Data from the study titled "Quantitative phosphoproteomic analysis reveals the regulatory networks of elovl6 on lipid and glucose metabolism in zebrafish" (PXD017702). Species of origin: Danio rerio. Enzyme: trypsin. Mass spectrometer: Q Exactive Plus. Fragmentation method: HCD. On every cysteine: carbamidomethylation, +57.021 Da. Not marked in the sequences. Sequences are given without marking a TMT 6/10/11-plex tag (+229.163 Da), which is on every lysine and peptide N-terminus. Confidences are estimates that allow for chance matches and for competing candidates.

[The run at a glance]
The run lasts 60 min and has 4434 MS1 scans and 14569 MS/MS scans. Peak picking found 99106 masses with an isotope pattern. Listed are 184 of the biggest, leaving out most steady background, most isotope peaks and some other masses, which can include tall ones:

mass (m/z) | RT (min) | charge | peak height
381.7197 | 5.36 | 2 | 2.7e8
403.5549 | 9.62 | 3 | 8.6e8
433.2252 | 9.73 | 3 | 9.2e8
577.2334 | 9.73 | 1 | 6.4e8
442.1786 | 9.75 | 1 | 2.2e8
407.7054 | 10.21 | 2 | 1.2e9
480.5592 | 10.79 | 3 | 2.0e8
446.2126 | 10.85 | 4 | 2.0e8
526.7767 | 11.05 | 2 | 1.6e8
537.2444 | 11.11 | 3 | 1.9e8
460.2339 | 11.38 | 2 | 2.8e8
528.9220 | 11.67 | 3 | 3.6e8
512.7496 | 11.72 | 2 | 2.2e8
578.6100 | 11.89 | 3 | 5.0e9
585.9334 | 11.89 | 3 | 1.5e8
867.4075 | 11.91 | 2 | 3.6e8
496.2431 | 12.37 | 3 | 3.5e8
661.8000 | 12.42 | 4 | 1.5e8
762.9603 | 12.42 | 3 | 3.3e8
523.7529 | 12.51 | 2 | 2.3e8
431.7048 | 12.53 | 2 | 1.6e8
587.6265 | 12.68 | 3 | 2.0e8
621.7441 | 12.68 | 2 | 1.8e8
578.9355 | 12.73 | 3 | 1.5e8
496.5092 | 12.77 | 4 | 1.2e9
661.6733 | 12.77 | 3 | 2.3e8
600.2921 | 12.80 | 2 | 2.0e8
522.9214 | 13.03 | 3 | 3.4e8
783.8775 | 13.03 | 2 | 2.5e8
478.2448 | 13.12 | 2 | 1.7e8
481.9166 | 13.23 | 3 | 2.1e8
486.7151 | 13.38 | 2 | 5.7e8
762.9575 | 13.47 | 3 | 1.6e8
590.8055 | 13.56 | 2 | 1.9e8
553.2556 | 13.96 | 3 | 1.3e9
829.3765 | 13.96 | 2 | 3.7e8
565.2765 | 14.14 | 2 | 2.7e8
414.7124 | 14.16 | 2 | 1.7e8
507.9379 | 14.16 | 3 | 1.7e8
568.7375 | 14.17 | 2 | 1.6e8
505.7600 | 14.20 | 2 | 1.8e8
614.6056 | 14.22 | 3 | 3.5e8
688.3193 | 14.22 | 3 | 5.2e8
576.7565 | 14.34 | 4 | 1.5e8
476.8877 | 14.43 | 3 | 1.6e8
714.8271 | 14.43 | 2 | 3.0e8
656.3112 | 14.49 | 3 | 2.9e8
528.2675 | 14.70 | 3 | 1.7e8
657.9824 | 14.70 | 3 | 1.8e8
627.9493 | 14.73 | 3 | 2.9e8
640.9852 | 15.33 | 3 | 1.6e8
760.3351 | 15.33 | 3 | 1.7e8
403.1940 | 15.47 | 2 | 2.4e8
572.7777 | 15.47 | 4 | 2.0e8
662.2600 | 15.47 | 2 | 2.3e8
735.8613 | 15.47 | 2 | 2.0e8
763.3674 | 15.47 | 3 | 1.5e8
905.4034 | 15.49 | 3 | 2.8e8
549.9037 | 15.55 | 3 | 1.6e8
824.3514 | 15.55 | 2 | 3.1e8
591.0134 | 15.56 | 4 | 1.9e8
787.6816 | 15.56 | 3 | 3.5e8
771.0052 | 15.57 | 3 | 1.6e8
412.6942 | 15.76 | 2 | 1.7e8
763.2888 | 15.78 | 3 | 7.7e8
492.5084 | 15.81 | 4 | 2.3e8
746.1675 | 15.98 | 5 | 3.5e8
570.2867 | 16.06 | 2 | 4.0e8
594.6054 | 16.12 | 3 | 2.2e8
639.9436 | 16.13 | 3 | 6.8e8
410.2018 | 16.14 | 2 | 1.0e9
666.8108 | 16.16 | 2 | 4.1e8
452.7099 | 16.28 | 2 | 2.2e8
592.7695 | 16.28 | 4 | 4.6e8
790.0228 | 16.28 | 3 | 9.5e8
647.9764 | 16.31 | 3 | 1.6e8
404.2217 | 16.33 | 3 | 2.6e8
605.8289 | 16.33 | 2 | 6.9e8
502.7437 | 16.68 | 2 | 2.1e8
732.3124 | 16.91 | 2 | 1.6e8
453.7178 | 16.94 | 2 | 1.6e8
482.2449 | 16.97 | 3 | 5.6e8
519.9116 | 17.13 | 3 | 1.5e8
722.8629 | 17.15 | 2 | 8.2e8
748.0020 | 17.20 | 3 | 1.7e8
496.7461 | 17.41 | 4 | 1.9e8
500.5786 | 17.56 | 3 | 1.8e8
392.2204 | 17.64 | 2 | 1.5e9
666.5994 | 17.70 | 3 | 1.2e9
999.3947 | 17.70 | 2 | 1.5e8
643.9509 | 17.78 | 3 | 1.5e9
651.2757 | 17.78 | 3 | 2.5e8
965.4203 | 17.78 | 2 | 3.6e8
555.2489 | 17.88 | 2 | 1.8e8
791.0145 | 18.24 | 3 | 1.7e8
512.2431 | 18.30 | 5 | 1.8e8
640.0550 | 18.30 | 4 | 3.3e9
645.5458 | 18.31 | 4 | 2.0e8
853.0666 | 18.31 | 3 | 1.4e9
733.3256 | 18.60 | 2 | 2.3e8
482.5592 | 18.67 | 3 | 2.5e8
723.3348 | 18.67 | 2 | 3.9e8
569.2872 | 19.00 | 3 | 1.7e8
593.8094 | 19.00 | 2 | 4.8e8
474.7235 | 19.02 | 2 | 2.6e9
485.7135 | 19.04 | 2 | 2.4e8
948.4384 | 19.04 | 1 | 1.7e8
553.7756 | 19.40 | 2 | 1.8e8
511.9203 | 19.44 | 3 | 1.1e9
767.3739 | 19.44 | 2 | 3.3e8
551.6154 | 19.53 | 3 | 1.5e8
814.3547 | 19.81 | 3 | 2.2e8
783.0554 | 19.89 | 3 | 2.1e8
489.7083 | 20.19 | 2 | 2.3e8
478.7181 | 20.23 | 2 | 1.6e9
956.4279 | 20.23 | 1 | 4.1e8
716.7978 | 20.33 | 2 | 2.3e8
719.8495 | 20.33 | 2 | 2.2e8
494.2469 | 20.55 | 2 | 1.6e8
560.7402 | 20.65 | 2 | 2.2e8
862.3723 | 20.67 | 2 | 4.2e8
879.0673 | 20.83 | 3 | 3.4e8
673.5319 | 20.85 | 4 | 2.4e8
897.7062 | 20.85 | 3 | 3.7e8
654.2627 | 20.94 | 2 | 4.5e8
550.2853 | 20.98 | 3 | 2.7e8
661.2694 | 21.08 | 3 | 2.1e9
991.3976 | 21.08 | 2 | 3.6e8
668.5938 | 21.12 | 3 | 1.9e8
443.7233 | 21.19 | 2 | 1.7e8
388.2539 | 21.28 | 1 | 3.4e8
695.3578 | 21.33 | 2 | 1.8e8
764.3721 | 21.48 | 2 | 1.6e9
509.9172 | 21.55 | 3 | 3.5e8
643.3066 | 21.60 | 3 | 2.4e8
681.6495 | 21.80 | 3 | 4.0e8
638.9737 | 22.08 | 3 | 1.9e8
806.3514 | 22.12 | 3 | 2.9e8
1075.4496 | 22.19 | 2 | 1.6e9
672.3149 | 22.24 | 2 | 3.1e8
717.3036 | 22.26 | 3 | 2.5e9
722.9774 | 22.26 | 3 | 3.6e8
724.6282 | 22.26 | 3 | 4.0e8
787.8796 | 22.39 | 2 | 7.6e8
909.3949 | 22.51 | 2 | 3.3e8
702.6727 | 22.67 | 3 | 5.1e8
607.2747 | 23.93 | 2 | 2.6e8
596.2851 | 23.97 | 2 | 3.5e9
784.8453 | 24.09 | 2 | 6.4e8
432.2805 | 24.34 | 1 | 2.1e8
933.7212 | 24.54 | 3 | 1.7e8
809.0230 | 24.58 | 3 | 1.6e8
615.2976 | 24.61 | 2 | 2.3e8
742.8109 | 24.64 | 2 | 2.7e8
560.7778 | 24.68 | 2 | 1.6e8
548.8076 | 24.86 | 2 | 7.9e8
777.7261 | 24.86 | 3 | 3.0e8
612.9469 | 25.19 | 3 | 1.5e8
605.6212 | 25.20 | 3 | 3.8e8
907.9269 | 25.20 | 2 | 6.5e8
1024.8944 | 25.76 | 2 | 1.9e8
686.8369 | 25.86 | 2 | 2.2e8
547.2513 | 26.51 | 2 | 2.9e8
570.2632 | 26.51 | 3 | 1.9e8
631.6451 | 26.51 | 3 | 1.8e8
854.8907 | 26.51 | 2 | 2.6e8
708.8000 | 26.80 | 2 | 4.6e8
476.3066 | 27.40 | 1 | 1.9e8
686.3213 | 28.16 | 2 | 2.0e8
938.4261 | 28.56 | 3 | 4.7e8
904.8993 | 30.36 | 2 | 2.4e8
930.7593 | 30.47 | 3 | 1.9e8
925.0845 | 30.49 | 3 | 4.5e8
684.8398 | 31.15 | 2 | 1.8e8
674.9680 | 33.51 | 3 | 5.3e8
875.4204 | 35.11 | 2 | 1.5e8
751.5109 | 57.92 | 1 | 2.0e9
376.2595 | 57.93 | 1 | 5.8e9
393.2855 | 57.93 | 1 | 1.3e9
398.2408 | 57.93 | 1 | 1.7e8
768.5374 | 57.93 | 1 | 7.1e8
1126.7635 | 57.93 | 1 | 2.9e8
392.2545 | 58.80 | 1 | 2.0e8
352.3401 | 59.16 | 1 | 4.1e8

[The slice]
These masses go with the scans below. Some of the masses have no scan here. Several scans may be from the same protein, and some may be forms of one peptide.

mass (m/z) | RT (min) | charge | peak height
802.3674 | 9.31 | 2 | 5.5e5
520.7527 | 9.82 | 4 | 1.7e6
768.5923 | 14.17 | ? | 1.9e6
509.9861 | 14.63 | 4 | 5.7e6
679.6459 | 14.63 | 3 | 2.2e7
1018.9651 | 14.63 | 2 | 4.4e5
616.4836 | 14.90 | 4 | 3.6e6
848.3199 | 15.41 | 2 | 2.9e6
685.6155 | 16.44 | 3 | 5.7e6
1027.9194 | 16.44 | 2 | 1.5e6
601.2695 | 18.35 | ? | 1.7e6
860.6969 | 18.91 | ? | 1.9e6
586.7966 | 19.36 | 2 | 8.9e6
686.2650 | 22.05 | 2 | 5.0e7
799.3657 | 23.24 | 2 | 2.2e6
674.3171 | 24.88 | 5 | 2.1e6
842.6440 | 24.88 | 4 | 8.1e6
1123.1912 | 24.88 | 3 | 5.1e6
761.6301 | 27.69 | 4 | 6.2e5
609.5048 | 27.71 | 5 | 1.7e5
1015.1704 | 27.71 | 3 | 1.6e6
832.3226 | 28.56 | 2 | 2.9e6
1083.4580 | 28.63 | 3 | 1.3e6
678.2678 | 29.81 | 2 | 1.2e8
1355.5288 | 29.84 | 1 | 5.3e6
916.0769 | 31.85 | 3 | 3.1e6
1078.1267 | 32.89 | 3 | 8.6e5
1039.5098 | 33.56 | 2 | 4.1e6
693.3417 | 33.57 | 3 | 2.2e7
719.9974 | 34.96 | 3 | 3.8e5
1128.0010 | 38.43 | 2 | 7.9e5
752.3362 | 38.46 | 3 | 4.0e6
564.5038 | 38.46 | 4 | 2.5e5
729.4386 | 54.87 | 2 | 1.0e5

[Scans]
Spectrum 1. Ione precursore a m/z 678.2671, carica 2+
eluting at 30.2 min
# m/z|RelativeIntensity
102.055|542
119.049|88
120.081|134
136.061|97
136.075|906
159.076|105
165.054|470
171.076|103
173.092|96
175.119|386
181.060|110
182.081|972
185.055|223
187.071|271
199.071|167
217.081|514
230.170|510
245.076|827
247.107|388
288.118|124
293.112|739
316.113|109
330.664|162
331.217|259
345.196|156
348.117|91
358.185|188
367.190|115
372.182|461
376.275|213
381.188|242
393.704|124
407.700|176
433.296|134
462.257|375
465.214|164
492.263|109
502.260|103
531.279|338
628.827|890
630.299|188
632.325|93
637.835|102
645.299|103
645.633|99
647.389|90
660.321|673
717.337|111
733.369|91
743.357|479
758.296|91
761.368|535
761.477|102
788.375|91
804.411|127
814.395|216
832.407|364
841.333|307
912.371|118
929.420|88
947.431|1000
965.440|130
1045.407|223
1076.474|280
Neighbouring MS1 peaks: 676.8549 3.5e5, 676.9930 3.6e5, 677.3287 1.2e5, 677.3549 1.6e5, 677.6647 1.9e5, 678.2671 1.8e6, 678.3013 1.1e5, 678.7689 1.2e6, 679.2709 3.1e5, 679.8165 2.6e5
Ions assigned:
| m/z | ion |
|---|---|
| 102.055 | imm E |
| 136.075 | imm Y |
| 159.076 | internal-AD-CO |
| 173.092 | internal-TA |
| 182.081 | y1 |
| 187.071 | internal-AD |
| 217.081 | internal-DE-CO |
| 230.170 | cleaved tag |
| 245.076 | internal-DE |
| 288.118 | internal-TAD |
| 293.112 | y2-H2O |
| 316.113 | internal-ADE |
| 331.217 | b1 |
| 462.257 | b2 |
| 531.279 | b3-H3PO4 |
| 660.321 | b4-H3PO4 |
| 758.296 | b4 |
| 761.368 | b5-H3PO4 |
| 832.407 | b6-H3PO4 |
| 841.333 | b5-H2O |
| 912.371 | b6-H2O |
| 947.431 | b7-H3PO4 |
| 1045.407 | b7 |
| 1076.474 | b8-H3PO4 |
Peptide: TMS[Phospho]ETADEY (confident, 99%)

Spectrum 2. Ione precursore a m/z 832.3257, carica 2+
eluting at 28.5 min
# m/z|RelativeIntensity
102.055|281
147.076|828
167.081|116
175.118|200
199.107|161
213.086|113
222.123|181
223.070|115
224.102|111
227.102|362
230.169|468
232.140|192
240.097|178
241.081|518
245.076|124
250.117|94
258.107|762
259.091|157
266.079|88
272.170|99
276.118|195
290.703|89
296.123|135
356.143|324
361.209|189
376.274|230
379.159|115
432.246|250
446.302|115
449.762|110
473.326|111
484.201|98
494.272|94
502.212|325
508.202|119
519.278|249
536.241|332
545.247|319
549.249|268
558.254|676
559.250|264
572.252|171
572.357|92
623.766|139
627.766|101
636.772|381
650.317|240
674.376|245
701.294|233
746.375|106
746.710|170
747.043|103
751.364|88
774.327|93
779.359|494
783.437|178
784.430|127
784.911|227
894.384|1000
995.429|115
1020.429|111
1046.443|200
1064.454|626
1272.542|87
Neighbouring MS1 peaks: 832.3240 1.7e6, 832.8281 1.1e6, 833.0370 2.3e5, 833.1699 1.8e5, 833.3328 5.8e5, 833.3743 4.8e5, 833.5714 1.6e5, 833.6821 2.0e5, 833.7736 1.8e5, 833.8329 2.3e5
Ions assigned:
| m/z | ion |
|---|---|
| 102.055 | imm E |
| 147.076 | y1 |
| 230.169 | cleaved tag |
| 258.107 | y2-H2O |
| 259.091 | y2-NH3 |
| 276.118 | y2 |
| 356.143 | internal-PEE |
| 361.209 | b1 |
| 432.246 | b2 |
| 484.201 | y4-H2O |
| 502.212 | y4 |
| 519.278 | b3 |
| 650.317 | b4 |
| 751.364 | a5 |
| 779.359 | b5 |
| 894.384 | b6 |
| 995.429 | b7 |
| 1064.454 | b8-H3PO4 |
Peptide: MASMEDTS[Phospho]PEEQ (confident, 99%)

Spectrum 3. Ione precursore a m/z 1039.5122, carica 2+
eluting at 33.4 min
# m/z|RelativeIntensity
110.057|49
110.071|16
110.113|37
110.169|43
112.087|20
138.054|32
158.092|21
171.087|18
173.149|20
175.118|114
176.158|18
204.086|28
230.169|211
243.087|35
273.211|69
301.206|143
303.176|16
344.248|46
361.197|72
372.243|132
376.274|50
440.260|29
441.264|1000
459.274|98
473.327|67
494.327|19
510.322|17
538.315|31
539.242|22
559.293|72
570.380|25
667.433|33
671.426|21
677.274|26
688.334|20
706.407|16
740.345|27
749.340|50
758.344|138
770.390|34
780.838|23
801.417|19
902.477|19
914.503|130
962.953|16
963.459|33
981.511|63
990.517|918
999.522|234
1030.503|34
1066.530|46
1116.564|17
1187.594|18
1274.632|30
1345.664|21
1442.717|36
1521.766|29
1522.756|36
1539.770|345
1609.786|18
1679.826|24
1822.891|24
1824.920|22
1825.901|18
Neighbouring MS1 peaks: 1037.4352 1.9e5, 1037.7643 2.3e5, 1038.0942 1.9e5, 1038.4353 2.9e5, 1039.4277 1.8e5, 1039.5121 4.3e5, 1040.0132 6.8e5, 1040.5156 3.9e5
Ions assigned:
| m/z | ion |
|---|---|
| 112.087 | imm R-NH3 |
| 158.092 | y1-NH3 |
| 175.118 | y1 |
| 230.169 | cleaved tag |
| 273.211 | a1 |
| 301.206 | b1 |
| 303.176 | y2 |
| 344.248 | a2 |
| 372.243 | b2 |
| 441.264 | b3-H3PO4 |
| 538.315 | b4-H3PO4 |
| 539.242 | b3 |
| 559.293 | y4 |
| 688.334 | y5 |
| 706.407 | b6-H3PO4 |
| 770.390 | y14^2+ |
| 801.417 | y6 |
| 914.503 | y7 |
| 990.517 | p-H3PO4^2+ |
| 1030.503 | p-H2O^2+ |
| 1066.530 | b10-H3PO4 |
| 1116.564 | y9 |
| 1187.594 | y10 |
| 1274.632 | y11 |
| 1345.664 | y12 |
| 1442.717 | y13 |
| 1521.766 | y14-H2O |
| 1522.756 | y14-NH3 |
| 1539.770 | y14 |
| 1679.826 | y16-H3PO4 |
Peptide: AAS[Phospho]PPASASDLIEQQQR (confident, 99%)

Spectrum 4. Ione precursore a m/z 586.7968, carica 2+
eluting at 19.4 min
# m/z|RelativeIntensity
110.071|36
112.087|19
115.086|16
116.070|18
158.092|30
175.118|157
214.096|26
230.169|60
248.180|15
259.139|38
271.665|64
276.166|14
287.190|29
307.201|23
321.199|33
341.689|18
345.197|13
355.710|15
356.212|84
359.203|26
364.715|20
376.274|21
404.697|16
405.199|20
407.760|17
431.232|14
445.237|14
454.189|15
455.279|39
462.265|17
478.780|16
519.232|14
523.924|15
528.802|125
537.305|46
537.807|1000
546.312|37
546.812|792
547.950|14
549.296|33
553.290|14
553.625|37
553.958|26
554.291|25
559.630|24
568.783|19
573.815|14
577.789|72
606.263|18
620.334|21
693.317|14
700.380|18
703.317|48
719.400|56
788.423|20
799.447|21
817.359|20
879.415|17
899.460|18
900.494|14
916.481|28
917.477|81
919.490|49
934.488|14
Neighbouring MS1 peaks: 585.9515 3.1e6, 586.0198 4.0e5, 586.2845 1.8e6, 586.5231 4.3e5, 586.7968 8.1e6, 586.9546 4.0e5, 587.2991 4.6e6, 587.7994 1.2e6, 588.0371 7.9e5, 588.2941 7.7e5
Ions assigned:
| m/z | ion |
|---|---|
| 112.087 | imm R-NH3 |
| 158.092 | y1-NH3 |
| 175.118 | y1 |
| 230.169 | cleaved tag |
| 259.139 | y2-NH3 |
| 276.166 | y2 |
| 287.190 | b1 |
| 356.212 | b2-H3PO4 |
| 445.237 | y4-NH3 |
| 454.189 | b2 |
| 455.279 | b3-H3PO4 |
| 462.265 | y4 |
| 537.807 | p-H3PO4^2+ |
| 549.296 | y5 |
| 577.789 | p-H2O^2+ |
| 620.334 | y6 |
| 693.317 | b5-H2O |
| 700.380 | b6-H3PO4 |
| 719.400 | y7 |
| 788.423 | y8-H3PO4 |
| 799.447 | b7-H3PO4 |
| 879.415 | b7-H2O |
| 900.494 | b8-H3PO4 |
Peptide: GS[Phospho]VASSVTR (confident, 99%)

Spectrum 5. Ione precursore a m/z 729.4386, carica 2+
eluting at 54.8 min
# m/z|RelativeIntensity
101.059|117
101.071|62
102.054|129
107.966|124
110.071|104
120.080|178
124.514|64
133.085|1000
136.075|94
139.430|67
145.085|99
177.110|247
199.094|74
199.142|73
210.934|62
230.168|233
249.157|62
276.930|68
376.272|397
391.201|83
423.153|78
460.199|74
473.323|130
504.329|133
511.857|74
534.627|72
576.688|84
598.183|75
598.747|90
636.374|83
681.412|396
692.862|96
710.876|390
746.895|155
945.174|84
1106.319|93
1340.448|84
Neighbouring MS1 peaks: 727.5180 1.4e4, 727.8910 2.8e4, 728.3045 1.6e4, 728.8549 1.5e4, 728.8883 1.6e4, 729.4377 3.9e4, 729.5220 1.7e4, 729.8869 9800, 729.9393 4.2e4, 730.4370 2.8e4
Ions assigned: nothing assigned
Peptide: unidentified

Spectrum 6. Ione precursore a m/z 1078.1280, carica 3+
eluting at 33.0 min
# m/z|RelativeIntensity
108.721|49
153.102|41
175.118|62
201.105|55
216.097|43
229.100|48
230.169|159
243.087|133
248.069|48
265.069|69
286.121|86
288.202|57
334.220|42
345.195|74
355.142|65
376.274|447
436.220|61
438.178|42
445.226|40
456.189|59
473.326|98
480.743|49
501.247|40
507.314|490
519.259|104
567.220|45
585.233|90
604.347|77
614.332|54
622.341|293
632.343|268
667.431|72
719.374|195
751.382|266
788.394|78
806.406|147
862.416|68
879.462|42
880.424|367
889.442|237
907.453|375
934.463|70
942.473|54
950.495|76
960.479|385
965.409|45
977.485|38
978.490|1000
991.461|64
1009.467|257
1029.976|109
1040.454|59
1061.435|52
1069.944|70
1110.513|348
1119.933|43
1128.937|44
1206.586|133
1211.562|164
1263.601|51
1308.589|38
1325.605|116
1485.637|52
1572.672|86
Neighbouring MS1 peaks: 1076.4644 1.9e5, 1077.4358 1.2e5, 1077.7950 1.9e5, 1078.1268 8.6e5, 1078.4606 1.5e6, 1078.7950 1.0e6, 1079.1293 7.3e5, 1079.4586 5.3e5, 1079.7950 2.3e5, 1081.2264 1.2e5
Ions assigned:
| m/z | ion |
|---|---|
| 201.105 | internal-PM-CO |
| 216.097 | internal-NT |
| 229.100 | internal-PM |
| 230.169 | cleaved tag |
| 248.069 | internal-SC |
| 286.121 | internal-PMG |
| 345.195 | b1 |
| 376.274 | y1 |
| 501.247 | b3-H2O |
| 507.314 | y2 |
| 519.259 | b3 |
| 604.347 | a4 |
| 614.332 | b4-H2O |
| 622.341 | y3 |
| 632.343 | b4 |
| 719.374 | b5 |
| 751.382 | y4 |
| 788.394 | b6-H2O |
| 806.406 | b6 |
| 862.416 | y5-H2O |
| 879.462 | a7 |
| 880.424 | y5 |
| 889.442 | b7-H2O |
| 907.453 | b7 |
| 950.495 | a8 |
| 960.479 | b8-H2O |
| 978.490 | b8 |
| 991.461 | y6-H2O |
| 1009.467 | y6 |
| 1110.513 | y7 |
| 1206.586 | b10 |
| 1211.562 | y8 |
| 1263.601 | b11 |
| 1308.589 | y9-NH3 |
| 1325.605 | y9 |
| 1485.637 | y10 |
| 1572.672 | y11 |
Peptide: DSSISSTAPMGS[Phospho]TESCNTTEEEDMK (possible, 60%); DSSISSTAPMGST[Phospho]ESCNTTEEEDMK (unlikely, 25%); DSSISSTAPMGSTES[Phospho]CNTTEEEDMK (unlikely, 15%)
Positional isomers that this scan does not fully resolve.

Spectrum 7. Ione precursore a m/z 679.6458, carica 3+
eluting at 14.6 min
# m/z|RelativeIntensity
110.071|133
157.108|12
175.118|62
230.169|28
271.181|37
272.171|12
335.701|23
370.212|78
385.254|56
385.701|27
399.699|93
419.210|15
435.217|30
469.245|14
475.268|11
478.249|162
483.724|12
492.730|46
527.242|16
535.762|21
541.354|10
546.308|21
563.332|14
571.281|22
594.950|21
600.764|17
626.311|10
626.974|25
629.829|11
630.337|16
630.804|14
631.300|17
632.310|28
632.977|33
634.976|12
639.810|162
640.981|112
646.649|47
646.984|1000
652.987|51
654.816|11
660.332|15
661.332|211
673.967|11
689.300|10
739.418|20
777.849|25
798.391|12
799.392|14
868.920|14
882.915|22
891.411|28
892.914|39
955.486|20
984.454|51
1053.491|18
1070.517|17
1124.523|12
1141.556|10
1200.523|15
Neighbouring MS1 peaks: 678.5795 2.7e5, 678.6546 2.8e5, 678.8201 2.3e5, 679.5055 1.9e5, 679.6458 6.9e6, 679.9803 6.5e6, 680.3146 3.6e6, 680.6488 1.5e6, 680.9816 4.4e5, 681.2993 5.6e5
Ions assigned:
| m/z | ion |
|---|---|
| 110.071 | imm H |
| 157.108 | y1-H2O |
| 175.118 | y1 |
| 230.169 | cleaved tag |
| 271.181 | y4^2+ |
| 335.701 | y5^2+ |
| 370.212 | y6-H3PO4^2+ |
| 385.254 | y3 |
| 399.699 | b6^2+ |
| 435.217 | b7^2+ |
| 475.268 | b3 |
| 478.249 | y8-H3PO4^2+ |
| 483.724 | b8-H2O^2+ |
| 492.730 | b8^2+ |
| 527.242 | y8^2+ |
| 535.762 | y9-H3PO4^2+ |
| 541.354 | y4 |
| 546.308 | b4 |
| 571.281 | y10-H3PO4^2+ |
| 600.764 | b10^2+ |
| 639.810 | y11-H3PO4^2+ |
| 646.984 | p-H3PO4^3+ |
| 661.332 | b5 |
| 673.967 | p-NH3^3+ |
| 739.418 | y6-H3PO4 |
| 777.849 | b13-H3PO4^2+ |
| 798.391 | b6 |
| 882.915 | b15-H3PO4^2+ |
| 955.486 | y8-H3PO4 |
| 984.454 | b8 |
| 1070.517 | y9-H3PO4 |
| 1141.556 | y10-H3PO4 |
| 1200.523 | b10 |
Peptide: SSAADHADTDS[Phospho]ERPLR (confident, 99%)

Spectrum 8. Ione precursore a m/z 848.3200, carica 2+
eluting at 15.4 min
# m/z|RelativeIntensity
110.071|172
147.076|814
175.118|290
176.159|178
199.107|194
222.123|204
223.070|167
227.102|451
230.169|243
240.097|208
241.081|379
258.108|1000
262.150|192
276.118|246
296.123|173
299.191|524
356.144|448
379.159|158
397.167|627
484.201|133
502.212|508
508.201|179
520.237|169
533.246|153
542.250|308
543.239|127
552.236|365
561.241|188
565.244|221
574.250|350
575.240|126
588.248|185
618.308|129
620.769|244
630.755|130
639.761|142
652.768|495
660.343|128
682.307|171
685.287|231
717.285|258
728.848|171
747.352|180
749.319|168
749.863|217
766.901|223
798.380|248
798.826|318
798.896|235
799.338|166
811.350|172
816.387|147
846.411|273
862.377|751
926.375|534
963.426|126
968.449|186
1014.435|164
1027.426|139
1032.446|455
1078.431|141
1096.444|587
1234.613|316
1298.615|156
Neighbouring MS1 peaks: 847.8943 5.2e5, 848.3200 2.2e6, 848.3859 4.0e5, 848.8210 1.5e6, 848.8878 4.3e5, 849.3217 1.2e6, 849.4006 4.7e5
Relative to scan 2, this peptide measures about 31.99 Da heavier. The peaks in common include scan 2's y1, y2 and y4. Moved by the same mass: scan 2's b4 to 682.307, b5 to 811.350, b6 to 926.375, b7 to 1027.426.
Ions assigned:
| m/z | ion |
|---|---|
| 147.076 | y1 |
| 230.169 | cleaved tag |
| 258.108 | y2-H2O |
| 276.118 | y2 |
| 356.144 | internal-PEE |
| 484.201 | y4-H2O |
| 502.212 | y4 |
| 618.308 | b4-CH4SO |
| 682.307 | b4 |
| 747.352 | b5-CH4SO |
| 811.350 | b5 |
| 862.377 | b6-CH4SO |
| 926.375 | b6 |
| 963.426 | b7-CH4SO |
| 1027.426 | b7 |
| 1096.444 | b8-H3PO4 |
Peptide: M[Oxidation]ASM[Oxidation]EDTS[Phospho]PEEQ (confident, 98%)

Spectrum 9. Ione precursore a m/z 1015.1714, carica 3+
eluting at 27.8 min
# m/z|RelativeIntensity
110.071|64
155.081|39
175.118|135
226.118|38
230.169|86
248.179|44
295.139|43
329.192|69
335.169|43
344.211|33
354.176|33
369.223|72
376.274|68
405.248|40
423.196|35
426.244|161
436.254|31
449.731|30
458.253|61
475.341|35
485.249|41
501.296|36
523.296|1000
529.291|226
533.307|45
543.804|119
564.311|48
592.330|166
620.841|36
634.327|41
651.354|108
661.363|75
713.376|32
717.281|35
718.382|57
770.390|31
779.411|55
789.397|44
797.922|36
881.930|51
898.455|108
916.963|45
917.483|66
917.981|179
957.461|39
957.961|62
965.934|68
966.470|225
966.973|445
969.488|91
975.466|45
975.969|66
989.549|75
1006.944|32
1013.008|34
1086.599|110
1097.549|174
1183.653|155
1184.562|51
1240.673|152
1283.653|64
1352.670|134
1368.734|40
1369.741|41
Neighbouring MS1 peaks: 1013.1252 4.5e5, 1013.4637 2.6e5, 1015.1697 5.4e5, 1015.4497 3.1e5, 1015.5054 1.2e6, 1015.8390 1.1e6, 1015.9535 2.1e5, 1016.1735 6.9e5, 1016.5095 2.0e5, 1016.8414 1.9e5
Ions assigned:
| m/z | ion |
|---|---|
| 155.081 | internal-GP |
| 175.118 | y1 |
| 226.118 | internal-PQ |
| 230.169 | cleaved tag |
| 329.192 | y3 |
| 344.211 | b1 |
| 354.176 | internal-PQQ |
| 405.248 | internal-PPPL |
| 426.244 | y4 |
| 436.254 | internal-PPLQ |
| 458.253 | b2 |
| 501.296 | a3 |
| 523.296 | y5 |
| 529.291 | b3 |
| 533.307 | internal-PPPLQ |
| 543.804 | y10^2+ |
| 564.311 | internal-PPLQQ |
| 592.330 | y11^2+ |
| 620.841 | y12^2+ |
| 634.327 | y6-NH3 |
| 651.354 | y6 |
| 661.363 | internal-PPPLQQ |
| 713.376 | b5 |
| 770.390 | b6 |
| 779.411 | y7 |
| 898.455 | b7 |
| 969.488 | b8 |
| 989.549 | y9 |
| 1086.599 | y10 |
| 1097.549 | b9 |
| 1183.653 | y11 |
| 1240.673 | y12 |
| 1283.653 | b11 |
| 1352.670 | b12-H3PO4 |
| 1368.734 | y13 |
| 1369.741 | y13 M+1 |
Peptide: NNAPSGQAQSVS[Phospho]PQQGPPPLQQPPPGR (confident, 98%)

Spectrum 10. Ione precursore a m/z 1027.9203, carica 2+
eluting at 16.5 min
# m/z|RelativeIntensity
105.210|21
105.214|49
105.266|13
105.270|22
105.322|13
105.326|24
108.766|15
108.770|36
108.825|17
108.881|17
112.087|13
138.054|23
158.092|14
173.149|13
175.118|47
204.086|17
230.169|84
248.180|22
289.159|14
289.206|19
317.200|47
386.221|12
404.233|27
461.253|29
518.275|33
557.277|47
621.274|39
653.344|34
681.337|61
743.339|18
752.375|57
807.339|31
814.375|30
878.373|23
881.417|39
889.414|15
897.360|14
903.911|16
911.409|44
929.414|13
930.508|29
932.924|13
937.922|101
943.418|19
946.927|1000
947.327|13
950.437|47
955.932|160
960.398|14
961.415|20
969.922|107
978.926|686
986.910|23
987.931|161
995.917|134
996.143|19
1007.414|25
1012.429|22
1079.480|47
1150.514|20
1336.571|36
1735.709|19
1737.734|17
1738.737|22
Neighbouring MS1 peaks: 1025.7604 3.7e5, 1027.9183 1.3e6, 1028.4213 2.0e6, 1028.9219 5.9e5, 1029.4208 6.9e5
Ions assigned:
| m/z | ion |
|---|---|
| 112.087 | imm R-NH3 |
| 158.092 | y1-NH3 |
| 175.118 | y1 |
| 230.169 | cleaved tag |
| 289.159 | y2 |
| 289.206 | a1 |
| 317.200 | b1 |
| 386.221 | b2-H2O |
| 404.233 | b2 |
| 461.253 | b3 |
| 518.275 | b4 |
| 557.277 | y6-CH4SO |
| 621.274 | y6 |
| 653.344 | a5 |
| 681.337 | b5 |
| 743.339 | y8-CH4SO |
| 752.375 | b6 |
| 807.339 | y8 |
| 814.375 | y9-CH4SO |
| 878.373 | y9 |
| 881.417 | b7 |
| 943.418 | y10-CH4SO |
| 950.437 | b8-H3PO4 |
| 978.926 | p-H3PO4^2+ |
| 995.917 | p-CH4SO^2+ |
| 1007.414 | y10 |
| 1079.480 | b9-H3PO4 |
| 1150.514 | b10-H3PO4 |
| 1336.571 | b12-H3PO4 |
Peptide: SSGGYAES[Phospho]EAGEGGAM[Oxidation]NR (confident, 99%)

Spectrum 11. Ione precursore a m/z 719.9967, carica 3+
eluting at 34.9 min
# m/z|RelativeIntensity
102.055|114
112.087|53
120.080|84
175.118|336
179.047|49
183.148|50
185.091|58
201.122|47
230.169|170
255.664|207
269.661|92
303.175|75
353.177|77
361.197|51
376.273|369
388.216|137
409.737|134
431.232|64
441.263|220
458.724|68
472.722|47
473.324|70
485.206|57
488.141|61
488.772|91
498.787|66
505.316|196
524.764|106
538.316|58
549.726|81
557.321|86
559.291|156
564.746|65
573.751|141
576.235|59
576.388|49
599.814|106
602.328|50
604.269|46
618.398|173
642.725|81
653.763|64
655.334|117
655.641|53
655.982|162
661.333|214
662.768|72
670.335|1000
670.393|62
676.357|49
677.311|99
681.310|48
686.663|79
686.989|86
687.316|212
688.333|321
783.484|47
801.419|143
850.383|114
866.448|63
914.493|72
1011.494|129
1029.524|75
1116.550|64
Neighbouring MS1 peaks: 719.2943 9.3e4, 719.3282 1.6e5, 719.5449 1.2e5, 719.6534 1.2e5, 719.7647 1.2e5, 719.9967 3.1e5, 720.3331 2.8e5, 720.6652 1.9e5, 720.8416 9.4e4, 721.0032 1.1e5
Against scan 3, this peptide measures about 79.96 Da heavier. The peaks in common include scan 3's y1, y2, y4, y5, y6, y7 and y9.
Ions assigned:
| m/z | ion |
|---|---|
| 102.055 | imm E |
| 112.087 | imm R-NH3 |
| 175.118 | y1 |
| 230.169 | cleaved tag |
| 303.175 | y2 |
| 431.232 | y3 |
| 441.263 | b3-H3PO4 |
| 538.316 | b4-H3PO4 |
| 559.291 | y4 |
| 688.333 | y5 |
| 801.419 | y6 |
| 914.493 | y7 |
| 1029.524 | y8 |
| 1116.550 | y9 |
Peptide: AAS[Phospho]PPAS[Phospho]ASDLIEQQQR (probable, 95%)

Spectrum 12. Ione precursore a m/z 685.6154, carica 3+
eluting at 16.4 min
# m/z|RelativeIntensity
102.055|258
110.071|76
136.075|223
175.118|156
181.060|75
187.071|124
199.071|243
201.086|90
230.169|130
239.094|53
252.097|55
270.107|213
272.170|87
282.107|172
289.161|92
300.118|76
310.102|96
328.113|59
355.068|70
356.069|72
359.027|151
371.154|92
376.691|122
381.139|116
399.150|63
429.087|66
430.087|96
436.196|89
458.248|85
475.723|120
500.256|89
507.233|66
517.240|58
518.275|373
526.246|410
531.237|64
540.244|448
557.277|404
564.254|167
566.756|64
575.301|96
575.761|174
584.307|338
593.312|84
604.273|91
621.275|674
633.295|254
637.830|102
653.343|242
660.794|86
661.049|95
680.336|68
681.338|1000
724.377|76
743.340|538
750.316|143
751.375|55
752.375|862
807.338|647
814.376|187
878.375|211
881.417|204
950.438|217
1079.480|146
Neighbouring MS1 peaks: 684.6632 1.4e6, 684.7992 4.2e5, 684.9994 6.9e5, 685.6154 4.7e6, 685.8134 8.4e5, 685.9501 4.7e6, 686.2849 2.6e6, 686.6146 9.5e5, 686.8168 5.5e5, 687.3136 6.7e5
The same neutral mass as scan 10, in a different charge state and at about the same time. Shared peaks include that scan's b5, b6, b7, y1, y2, y6, y8 and y9.
Ions assigned:
| m/z | ion |
|---|---|
| 102.055 | imm E |
| 136.075 | imm Y |
| 175.118 | y1 |
| 187.071 | internal-GE |
| 201.086 | internal-AE |
| 230.169 | cleaved tag |
| 289.161 | y2 |
| 436.196 | y3 |
| 500.256 | y5-CH4SO |
| 507.233 | y4 |
| 518.275 | b4 |
| 557.277 | y6-CH4SO |
| 564.254 | y5 |
| 621.275 | y6 |
| 653.343 | a5 |
| 681.338 | b5 |
| 724.377 | a6 |
| 743.340 | y8-CH4SO |
| 750.316 | y7 |
| 752.375 | b6 |
| 807.338 | y8 |
| 814.376 | y9-CH4SO |
| 878.375 | y9 |
| 881.417 | b7 |
| 950.438 | b8-H3PO4 |
| 1079.480 | b9-H3PO4 |
Peptide: SSGGYAES[Phospho]EAGEGGAM[Oxidation]NR (confident, 99%)

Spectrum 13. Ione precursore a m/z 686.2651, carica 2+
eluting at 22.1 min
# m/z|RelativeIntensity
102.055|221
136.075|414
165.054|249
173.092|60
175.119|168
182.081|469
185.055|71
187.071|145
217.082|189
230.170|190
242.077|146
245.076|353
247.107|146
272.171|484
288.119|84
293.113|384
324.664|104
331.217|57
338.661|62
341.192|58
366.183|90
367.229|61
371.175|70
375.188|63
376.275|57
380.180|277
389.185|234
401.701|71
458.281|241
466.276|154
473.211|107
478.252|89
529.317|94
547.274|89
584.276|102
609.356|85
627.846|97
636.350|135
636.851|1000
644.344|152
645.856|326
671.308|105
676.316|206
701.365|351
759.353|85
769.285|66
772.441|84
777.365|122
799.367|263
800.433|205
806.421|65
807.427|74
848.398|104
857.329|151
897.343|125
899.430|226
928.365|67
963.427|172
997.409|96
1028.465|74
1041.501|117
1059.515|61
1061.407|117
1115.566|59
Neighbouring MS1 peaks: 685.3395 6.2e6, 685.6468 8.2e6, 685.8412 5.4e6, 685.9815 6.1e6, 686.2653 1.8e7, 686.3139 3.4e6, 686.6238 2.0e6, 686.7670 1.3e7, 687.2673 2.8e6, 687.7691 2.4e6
Against scan 1, this peptide measures about 16.00 Da heavier. Recurring here: scan 1's b1 and y1. Moved by the same mass: that scan's b2 to 478.252, b7 to 1061.407.
Ions assigned:
| m/z | ion |
|---|---|
| 102.055 | imm E |
| 136.075 | imm Y |
| 182.081 | y1 |
| 230.170 | cleaved tag |
| 288.119 | internal-TAD |
| 293.113 | y2-H2O |
| 331.217 | b1 |
| 478.252 | b2 |
| 547.274 | b3-H3PO4 |
| 676.316 | b4-H3PO4 |
| 777.365 | b5-H3PO4 |
| 848.398 | b6-H3PO4 |
| 857.329 | b5-H2O |
| 928.365 | b6-H2O |
| 963.427 | b7-H3PO4 |
| 997.409 | b7-CH4SO |
| 1061.407 | b7 |
Peptide: TM[Oxidation]S[Phospho]ETADEY (confident, 99%)

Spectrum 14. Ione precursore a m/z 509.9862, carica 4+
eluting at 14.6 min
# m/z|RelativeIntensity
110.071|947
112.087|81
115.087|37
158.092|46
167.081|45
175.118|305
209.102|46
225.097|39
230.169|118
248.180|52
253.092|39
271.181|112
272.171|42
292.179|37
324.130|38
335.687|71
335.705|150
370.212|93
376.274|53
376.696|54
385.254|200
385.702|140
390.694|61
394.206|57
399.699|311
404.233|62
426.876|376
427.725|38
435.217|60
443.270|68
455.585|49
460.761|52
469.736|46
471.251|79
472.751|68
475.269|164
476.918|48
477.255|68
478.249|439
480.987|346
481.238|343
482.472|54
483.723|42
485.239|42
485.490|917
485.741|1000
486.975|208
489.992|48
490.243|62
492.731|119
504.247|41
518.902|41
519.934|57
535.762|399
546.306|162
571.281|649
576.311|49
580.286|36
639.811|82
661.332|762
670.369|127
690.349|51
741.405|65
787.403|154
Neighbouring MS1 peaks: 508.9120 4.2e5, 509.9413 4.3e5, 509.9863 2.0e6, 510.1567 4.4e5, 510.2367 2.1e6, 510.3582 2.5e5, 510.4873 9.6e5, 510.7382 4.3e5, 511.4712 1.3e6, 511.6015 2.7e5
Same neutral mass as scan 7, at another charge and at about the same time. Recurring here: that scan's b5, b6^2+, b7^2+, b8^2+, y1, y3, y4^2+ and y5^2+.
Ions assigned:
| m/z | ion |
|---|---|
| 110.071 | imm H |
| 112.087 | imm R-NH3 |
| 158.092 | y1-NH3 |
| 175.118 | y1 |
| 209.102 | internal-HA |
| 225.097 | internal-DH-CO |
| 230.169 | cleaved tag |
| 253.092 | internal-DH |
| 271.181 | y4^2+ |
| 324.130 | internal-ADH |
| 335.705 | y5^2+ |
| 370.212 | y6-H3PO4^2+ |
| 385.254 | y3 |
| 390.694 | b6-H2O^2+ |
| 399.699 | b6^2+ |
| 404.233 | b2 |
| 427.725 | y7-H3PO4^2+ |
| 435.217 | b7^2+ |
| 475.269 | b3 |
| 478.249 | y8-H3PO4^2+ |
| 483.723 | b8-H2O^2+ |
| 485.490 | p-H3PO4^4+ |
| 485.741 | p-H3PO4^4+ M+1 |
| 492.731 | b8^2+ |
| 535.762 | y9-H3PO4^2+ |
| 546.306 | b4 |
| 571.281 | y10-H3PO4^2+ |
| 639.811 | y11-H3PO4^2+ |
| 661.332 | b5 |
Peptide: SSAADHADTDS[Phospho]ERPLR (confident, 98%)

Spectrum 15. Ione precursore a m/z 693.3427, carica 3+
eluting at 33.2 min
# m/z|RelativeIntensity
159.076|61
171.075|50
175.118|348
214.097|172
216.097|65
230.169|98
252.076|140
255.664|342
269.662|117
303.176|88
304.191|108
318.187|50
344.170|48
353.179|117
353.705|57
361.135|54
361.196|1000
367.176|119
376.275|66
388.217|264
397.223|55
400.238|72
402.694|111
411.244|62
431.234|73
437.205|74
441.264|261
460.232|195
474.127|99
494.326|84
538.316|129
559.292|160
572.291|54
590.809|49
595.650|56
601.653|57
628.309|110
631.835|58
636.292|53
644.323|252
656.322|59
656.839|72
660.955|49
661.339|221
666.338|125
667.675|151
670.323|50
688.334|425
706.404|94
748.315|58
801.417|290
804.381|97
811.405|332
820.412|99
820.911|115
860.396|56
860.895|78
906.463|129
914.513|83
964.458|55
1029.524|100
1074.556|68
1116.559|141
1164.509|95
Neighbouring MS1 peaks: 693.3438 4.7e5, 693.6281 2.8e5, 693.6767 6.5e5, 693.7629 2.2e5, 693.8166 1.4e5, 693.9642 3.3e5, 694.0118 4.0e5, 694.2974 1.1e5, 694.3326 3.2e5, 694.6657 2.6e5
The same neutral mass as scan 3, in a different charge state and at about the same time. The peaks in common include that scan's y1, y2, y4, y5, y6 and y9.
Ions assigned:
| m/z | ion |
|---|---|
| 175.118 | y1 |
| 230.169 | cleaved tag |
| 303.176 | y2 |
| 353.179 | internal-PPAS |
| 361.135 | internal-SASD |
| 431.234 | y3 |
| 441.264 | b3-H3PO4 |
| 538.316 | b4-H3PO4 |
| 559.292 | y4 |
| 636.292 | b4 |
| 670.323 | y5-H2O |
| 688.334 | y5 |
| 706.404 | b6-H3PO4 |
| 801.417 | y6 |
| 804.381 | b6 |
| 1029.524 | y8 |
| 1116.559 | y9 |
| 1164.509 | b10 |
Peptide: AAS[Phospho]PPASASDLIEQQQR (confident, 99%)

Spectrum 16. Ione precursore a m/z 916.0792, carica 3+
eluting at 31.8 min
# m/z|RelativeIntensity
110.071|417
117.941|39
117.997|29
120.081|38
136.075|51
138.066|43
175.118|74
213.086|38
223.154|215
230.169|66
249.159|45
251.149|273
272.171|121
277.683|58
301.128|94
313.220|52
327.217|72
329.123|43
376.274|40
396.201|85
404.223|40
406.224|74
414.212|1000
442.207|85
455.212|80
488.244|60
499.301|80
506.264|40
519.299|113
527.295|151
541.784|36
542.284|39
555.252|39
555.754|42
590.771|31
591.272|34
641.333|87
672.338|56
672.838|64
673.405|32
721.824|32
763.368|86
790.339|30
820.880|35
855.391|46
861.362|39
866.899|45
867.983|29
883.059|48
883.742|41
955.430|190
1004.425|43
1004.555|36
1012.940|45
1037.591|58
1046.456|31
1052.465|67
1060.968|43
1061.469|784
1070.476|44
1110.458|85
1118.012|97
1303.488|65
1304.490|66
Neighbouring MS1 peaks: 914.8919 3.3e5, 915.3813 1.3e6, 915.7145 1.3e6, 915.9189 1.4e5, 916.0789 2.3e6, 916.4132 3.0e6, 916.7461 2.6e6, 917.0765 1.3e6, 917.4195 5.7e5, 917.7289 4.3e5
Ions assigned: nothing assigned
Peptide: unassigned

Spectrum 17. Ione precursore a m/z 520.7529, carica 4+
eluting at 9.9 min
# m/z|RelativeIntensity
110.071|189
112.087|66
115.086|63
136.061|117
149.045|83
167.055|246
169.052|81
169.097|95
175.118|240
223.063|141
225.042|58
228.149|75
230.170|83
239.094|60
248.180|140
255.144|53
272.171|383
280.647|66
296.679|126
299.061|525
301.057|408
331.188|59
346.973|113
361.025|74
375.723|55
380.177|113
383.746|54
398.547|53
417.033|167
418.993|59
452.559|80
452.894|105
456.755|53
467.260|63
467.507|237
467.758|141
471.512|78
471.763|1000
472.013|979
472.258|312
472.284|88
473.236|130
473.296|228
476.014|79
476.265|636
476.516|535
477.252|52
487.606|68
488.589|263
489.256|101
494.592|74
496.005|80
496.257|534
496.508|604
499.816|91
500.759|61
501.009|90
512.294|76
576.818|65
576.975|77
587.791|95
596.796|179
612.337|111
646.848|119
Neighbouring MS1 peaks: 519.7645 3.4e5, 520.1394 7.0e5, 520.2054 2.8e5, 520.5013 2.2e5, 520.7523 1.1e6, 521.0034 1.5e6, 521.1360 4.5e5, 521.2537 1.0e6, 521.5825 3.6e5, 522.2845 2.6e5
Ions assigned:
| m/z | ion |
|---|---|
| 110.071 | imm H |
| 112.087 | imm R-NH3 |
| 175.118 | y1 |
| 228.149 | b2-H3PO4^2+ |
| 230.170 | cleaved tag |
| 255.144 | y2-NH3 |
| 272.171 | y2 |
| 296.679 | b3-H3PO4^2+ |
| 380.177 | b4-H3PO4^2+ |
| 383.746 | y4^2+ |
| 496.257 | p-H3PO4^4+ |
| 496.508 | p-H3PO4^4+ M+1 |
| 512.294 | y7^2+ |
| 576.818 | y8^2+ |
| 612.337 | y9^2+ |
| 646.848 | y10-H3PO4^2+ |
Peptide: RS[Phospho]HS[Phospho]AEGAEKHPR (confident, 99%)

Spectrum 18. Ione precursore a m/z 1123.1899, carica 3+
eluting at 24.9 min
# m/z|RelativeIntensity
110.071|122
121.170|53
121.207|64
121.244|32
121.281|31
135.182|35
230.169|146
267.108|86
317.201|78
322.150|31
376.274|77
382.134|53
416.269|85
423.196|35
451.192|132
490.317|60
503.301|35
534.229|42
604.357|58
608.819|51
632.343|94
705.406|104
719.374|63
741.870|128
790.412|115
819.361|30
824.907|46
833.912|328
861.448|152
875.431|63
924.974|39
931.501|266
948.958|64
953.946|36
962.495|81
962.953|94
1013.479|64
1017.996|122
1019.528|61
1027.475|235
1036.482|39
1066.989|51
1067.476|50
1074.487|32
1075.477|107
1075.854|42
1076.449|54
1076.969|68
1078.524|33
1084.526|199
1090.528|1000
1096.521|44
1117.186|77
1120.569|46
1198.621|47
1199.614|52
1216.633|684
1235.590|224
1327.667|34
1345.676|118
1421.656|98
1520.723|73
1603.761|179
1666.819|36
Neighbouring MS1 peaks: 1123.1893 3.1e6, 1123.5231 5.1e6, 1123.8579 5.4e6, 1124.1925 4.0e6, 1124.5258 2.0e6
Ions assigned:
| m/z | ion |
|---|---|
| 110.071 | imm H |
| 230.169 | cleaved tag |
| 267.108 | internal-HE |
| 317.201 | b1 |
| 322.150 | internal-PSH |
| 376.274 | y1 |
| 416.269 | b2 |
| 451.192 | internal-PSHE |
| 490.317 | y2 |
| 503.301 | b3 |
| 604.357 | y3 |
| 608.819 | y9^2+ |
| 632.343 | b4 |
| 705.406 | y4 |
| 719.374 | b5 |
| 741.870 | y11^2+ |
| 790.412 | b6 |
| 824.907 | y13-H2O^2+ |
| 833.912 | y13^2+ |
| 861.448 | b7 |
| 875.431 | y14-H3PO4^2+ |
| 931.501 | y6 |
| 962.495 | b8 |
| 962.953 | b18-H3PO4^2+ |
| 1017.996 | y17-H3PO4^2+ |
| 1027.475 | b19-H3PO4^2+ |
| 1066.989 | y17^2+ |
| 1090.528 | p-H3PO4^3+ |
| 1117.186 | p-H2O^3+ |
| 1120.569 | b10 |
| 1198.621 | y9-H2O |
| 1199.614 | y9-NH3 |
| 1216.633 | y9 |
| 1235.590 | b11 |
| 1327.667 | y10-H2O |
| 1345.676 | y10 |
| 1421.656 | b13 |
| 1520.723 | b14 |
| 1603.761 | b15-H3PO4 |
| 1666.819 | y13 |
Peptide: SVSESAATGTDGEVT[Phospho]PSHEPTSPETNNK (confident, 98%)

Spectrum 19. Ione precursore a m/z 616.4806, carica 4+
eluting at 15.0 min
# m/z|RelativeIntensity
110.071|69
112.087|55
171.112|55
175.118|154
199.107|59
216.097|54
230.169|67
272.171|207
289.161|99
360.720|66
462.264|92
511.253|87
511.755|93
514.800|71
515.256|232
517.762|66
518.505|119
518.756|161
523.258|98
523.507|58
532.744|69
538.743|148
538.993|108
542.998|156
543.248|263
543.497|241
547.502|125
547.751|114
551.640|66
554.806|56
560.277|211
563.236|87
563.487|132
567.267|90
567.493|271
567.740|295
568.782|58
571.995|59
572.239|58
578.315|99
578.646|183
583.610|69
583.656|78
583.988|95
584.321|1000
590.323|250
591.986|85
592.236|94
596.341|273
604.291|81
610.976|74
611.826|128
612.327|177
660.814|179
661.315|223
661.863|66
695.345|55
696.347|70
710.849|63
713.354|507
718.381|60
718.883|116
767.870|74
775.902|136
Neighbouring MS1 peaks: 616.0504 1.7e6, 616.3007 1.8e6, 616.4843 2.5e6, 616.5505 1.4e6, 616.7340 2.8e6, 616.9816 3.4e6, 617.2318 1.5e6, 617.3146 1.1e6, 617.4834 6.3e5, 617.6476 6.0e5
Ions assigned: nothing assigned
Peptide: unidentified

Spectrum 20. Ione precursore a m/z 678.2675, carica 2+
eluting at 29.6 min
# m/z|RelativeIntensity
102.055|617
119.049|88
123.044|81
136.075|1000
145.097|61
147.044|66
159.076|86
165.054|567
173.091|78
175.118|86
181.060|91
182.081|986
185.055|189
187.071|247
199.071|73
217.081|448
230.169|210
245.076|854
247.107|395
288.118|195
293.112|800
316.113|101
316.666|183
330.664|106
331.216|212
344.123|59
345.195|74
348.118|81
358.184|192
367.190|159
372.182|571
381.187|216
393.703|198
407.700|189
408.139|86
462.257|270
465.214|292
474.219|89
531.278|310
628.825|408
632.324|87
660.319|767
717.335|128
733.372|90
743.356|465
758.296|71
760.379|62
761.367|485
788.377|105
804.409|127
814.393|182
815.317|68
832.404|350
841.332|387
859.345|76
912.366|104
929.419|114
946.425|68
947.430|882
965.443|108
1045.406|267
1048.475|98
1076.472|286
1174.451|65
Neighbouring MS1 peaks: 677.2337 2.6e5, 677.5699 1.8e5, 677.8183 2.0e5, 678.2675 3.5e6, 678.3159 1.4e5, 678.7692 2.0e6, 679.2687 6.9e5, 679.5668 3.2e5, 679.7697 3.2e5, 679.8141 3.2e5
The same precursor as scan 1. The peaks in common include that scan's b1, b2, b4, b7 and y1.
Ions assigned:
| m/z | ion |
|---|---|
| 102.055 | imm E |
| 136.075 | imm Y |
| 145.097 | internal-TA-CO |
| 159.076 | internal-AD-CO |
| 173.091 | internal-TA |
| 182.081 | y1 |
| 187.071 | internal-AD |
| 217.081 | internal-DE-CO |
| 230.169 | cleaved tag |
| 245.076 | internal-DE |
| 288.118 | internal-TAD |
| 293.112 | y2-H2O |
| 316.113 | internal-ADE |
| 331.216 | b1 |
| 408.139 | y3-H2O |
| 462.257 | b2 |
| 531.278 | b3-H3PO4 |
| 660.319 | b4-H3PO4 |
| 758.296 | b4 |
| 761.367 | b5-H3PO4 |
| 832.404 | b6-H3PO4 |
| 841.332 | b5-H2O |
| 859.345 | b5 |
| 912.366 | b6-H2O |
| 947.430 | b7-H3PO4 |
| 1045.406 | b7 |
| 1076.472 | b8-H3PO4 |
| 1174.451 | b8 |
Peptide: TMS[Phospho]ETADEY (confident, 99%)

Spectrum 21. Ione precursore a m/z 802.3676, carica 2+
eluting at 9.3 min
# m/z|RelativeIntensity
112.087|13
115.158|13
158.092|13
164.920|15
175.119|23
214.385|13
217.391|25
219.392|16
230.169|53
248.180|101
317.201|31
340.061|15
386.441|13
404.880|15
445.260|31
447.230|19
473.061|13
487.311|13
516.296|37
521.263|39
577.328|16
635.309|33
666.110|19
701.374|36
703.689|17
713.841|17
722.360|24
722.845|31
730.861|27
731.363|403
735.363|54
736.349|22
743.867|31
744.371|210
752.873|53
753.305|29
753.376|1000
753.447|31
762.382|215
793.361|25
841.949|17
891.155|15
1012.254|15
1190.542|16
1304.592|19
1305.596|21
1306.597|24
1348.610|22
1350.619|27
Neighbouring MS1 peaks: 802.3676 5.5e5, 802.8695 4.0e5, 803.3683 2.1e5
Ions assigned:
| m/z | ion |
|---|---|
| 112.087 | imm R-NH3 |
| 158.092 | y1-NH3 |
| 175.119 | y1 |
| 230.169 | cleaved tag |
| 317.201 | b1 |
| 445.260 | b2 |
| 447.230 | y4 |
| 516.296 | b3 |
| 635.309 | y6 |
| 701.374 | b5 |
| 753.376 | p-H3PO4^2+ |
| 793.361 | p-H2O^2+ |
Peptide: SQAGQTS[Phospho]TSGQSR (possible, 50%); SQAGQT[Phospho]STSGQSR (unlikely, 25%); another sequence or form (unlikely, 25%)
Positional isomers that this scan does not fully resolve.

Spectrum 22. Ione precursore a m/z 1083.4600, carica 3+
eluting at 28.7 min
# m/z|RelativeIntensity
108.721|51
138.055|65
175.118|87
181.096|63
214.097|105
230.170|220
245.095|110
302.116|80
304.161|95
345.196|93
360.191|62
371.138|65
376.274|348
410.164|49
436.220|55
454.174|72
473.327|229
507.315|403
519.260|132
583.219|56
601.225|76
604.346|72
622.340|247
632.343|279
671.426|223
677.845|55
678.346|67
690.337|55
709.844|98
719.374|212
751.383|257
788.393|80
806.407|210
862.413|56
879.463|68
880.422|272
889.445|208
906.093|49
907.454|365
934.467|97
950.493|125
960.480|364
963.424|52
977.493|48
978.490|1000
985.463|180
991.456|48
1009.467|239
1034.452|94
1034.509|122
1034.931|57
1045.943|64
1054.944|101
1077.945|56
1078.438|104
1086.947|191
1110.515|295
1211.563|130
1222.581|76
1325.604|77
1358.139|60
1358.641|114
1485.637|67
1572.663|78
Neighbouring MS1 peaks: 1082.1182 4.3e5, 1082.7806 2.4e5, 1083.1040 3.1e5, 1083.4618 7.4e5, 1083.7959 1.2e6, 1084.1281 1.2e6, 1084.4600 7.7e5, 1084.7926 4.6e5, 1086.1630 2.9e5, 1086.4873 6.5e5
Ions assigned:
| m/z | ion |
|---|---|
| 230.170 | cleaved tag |
| 245.095 | internal-PM[Oxidation] |
| 302.116 | internal-PM[Oxidation]G |
| 345.196 | b1 |
| 376.274 | y1 |
| 507.315 | y2 |
| 519.260 | b3 |
| 604.346 | a4 |
| 622.340 | y3 |
| 632.343 | b4 |
| 719.374 | b5 |
| 751.383 | y4 |
| 788.393 | b6-H2O |
| 806.407 | b6 |
| 862.413 | y5-H2O |
| 879.463 | a7 |
| 880.422 | y5 |
| 889.445 | b7-H2O |
| 907.454 | b7 |
| 950.493 | a8 |
| 960.480 | b8-H2O |
| 978.490 | b8 |
| 991.456 | y6-H2O |
| 1009.467 | y6 |
| 1086.947 | y17-H3PO4^2+ |
| 1110.515 | y7 |
| 1211.563 | y8 |
| 1222.581 | b10 |
| 1325.604 | y9 |
| 1485.637 | y10 |
| 1572.663 | y11 |
Peptide: DSSISSTAPM[Oxidation]GS[Phospho]TESCNTTEEEDMK (likely, 65%); DSSISSTAPM[Oxidation]GST[Phospho]ESCNTTEEEDMK (unlikely, 20%); DSSISSTAPM[Oxidation]GSTES[Phospho]CNTTEEEDMK (unlikely, 10%)
Positional isomers that this scan does not fully resolve.

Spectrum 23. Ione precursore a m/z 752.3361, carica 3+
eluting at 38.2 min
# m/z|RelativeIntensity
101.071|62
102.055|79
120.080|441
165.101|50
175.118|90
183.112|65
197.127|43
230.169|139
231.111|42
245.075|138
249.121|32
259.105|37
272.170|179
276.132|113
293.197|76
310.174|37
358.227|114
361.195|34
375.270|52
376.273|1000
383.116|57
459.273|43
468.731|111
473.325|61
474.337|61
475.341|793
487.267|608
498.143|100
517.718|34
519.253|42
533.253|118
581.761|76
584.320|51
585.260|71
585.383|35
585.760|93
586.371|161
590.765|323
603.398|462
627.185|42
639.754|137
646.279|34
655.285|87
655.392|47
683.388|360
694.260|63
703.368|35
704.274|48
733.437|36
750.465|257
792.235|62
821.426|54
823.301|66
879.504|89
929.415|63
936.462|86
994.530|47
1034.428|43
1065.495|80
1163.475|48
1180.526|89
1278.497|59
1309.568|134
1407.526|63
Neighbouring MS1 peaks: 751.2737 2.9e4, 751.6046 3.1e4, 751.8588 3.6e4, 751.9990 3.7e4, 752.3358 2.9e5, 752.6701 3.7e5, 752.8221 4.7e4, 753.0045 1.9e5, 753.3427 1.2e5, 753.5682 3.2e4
Ions assigned:
| m/z | ion |
|---|---|
| 101.071 | imm Q |
| 102.055 | imm E |
| 120.080 | imm F |
| 197.127 | internal-PV |
| 230.169 | cleaved tag |
| 245.075 | internal-DE |
| 276.132 | internal-FQ |
| 358.227 | b1 |
| 376.273 | y1 |
| 459.273 | a2 |
| 475.341 | y2 |
| 487.267 | b2 |
| 584.320 | b3 |
| 586.371 | y3-NH3 |
| 603.398 | y3 |
| 655.392 | a4 |
| 683.388 | b4 |
| 733.437 | y4-NH3 |
| 750.465 | y4 |
| 879.504 | y5 |
| 994.530 | y6 |
| 1034.428 | b7-H3PO4 |
| 1163.475 | b8-H3PO4 |
| 1278.497 | b9-H3PO4 |
Peptide: QEPVS[Phospho]S[Phospho]DEDEFQVK (confident, 99%)

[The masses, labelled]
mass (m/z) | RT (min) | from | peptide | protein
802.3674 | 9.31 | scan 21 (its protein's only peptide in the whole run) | SQAGQTS[Phospho]TSGQSR (uncertain) | dnaja3b, if the peptide is right (rests on one peptide)
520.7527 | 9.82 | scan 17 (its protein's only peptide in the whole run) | RS[Phospho]HS[Phospho]AEGAEKHPR | cdk11b (rests on one peptide)
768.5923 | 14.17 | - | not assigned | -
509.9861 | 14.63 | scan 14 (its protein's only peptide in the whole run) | SSAADHADTDS[Phospho]ERPLR | wu:fc75a09 (rests on one peptide)
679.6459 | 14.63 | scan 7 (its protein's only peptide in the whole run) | SSAADHADTDS[Phospho]ERPLR | wu:fc75a09 (rests on one peptide)
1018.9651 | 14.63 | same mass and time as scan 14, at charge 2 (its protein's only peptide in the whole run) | SSAADHADTDS[Phospho]ERPLR | wu:fc75a09 (rests on one peptide)
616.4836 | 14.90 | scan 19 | not assigned | -
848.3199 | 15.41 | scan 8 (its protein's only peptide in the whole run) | M[Oxidation]ASM[Oxidation]EDTS[Phospho]PEEQ | prune (rests on one peptide)
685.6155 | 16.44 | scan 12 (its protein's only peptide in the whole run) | SSGGYAES[Phospho]EAGEGGAM[Oxidation]NR | snx9b (rests on one peptide)
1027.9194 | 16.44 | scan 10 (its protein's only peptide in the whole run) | SSGGYAES[Phospho]EAGEGGAM[Oxidation]NR | snx9b (rests on one peptide)
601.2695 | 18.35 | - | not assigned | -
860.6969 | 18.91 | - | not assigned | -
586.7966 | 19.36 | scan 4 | GS[Phospho]VASSVTR | frmd8
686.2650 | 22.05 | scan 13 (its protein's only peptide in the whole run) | TM[Oxidation]S[Phospho]ETADEY | cbsa (rests on one peptide)
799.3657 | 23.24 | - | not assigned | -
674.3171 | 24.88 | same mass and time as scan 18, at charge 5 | SVSESAATGTDGEVT[Phospho]PSHEPTSPETNNK | frmd8
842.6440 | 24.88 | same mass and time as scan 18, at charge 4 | SVSESAATGTDGEVT[Phospho]PSHEPTSPETNNK | frmd8
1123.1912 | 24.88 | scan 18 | SVSESAATGTDGEVT[Phospho]PSHEPTSPETNNK | frmd8
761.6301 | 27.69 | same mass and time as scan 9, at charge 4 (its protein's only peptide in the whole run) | NNAPSGQAQSVS[Phospho]PQQGPPPLQQPPPGR | tnrc6ba (rests on one peptide)
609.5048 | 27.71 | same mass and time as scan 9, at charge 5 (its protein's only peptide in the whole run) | NNAPSGQAQSVS[Phospho]PQQGPPPLQQPPPGR | tnrc6ba (rests on one peptide)
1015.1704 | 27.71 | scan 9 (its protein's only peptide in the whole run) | NNAPSGQAQSVS[Phospho]PQQGPPPLQQPPPGR | tnrc6ba (rests on one peptide)
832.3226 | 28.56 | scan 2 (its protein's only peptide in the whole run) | MASMEDTS[Phospho]PEEQ | prune (rests on one peptide)
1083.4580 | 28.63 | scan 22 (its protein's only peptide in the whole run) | DSSISSTAPM[Oxidation]GS[Phospho]TESCNTTEEEDMK (site uncertain) | camk2g2 (rests on one peptide)
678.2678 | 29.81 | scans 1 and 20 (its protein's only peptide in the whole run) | TMS[Phospho]ETADEY | cbsa (rests on one peptide)
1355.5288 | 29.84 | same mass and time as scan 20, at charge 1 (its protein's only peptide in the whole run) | TMS[Phospho]ETADEY | cbsa (rests on one peptide)
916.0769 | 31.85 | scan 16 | not assigned | -
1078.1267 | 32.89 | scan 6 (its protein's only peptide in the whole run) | DSSISSTAPMGS[Phospho]TESCNTTEEEDMK (site uncertain) | camk2g2 (rests on one peptide)
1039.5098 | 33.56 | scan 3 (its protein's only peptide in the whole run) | AAS[Phospho]PPASASDLIEQQQR | strip1 (rests on one peptide)
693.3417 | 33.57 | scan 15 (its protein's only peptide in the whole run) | AAS[Phospho]PPASASDLIEQQQR | strip1 (rests on one peptide)
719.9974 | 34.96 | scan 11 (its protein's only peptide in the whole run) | AAS[Phospho]PPAS[Phospho]ASDLIEQQQR | strip1 (rests on one peptide)
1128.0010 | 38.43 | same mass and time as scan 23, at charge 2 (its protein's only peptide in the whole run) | QEPVS[Phospho]S[Phospho]DEDEFQVK | znf271 (rests on one peptide)
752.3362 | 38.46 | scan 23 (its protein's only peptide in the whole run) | QEPVS[Phospho]S[Phospho]DEDEFQVK | znf271 (rests on one peptide)
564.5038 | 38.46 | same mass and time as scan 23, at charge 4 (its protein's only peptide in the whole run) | QEPVS[Phospho]S[Phospho]DEDEFQVK | znf271 (rests on one peptide)
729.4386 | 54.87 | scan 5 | not assigned | -

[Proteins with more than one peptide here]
- Scans 4 and 18: 2 peptides of FERM domain-containing protein 8 (frmd8, E7F221). These scans cover residues 21-29 and 376-403 of its 471 residues.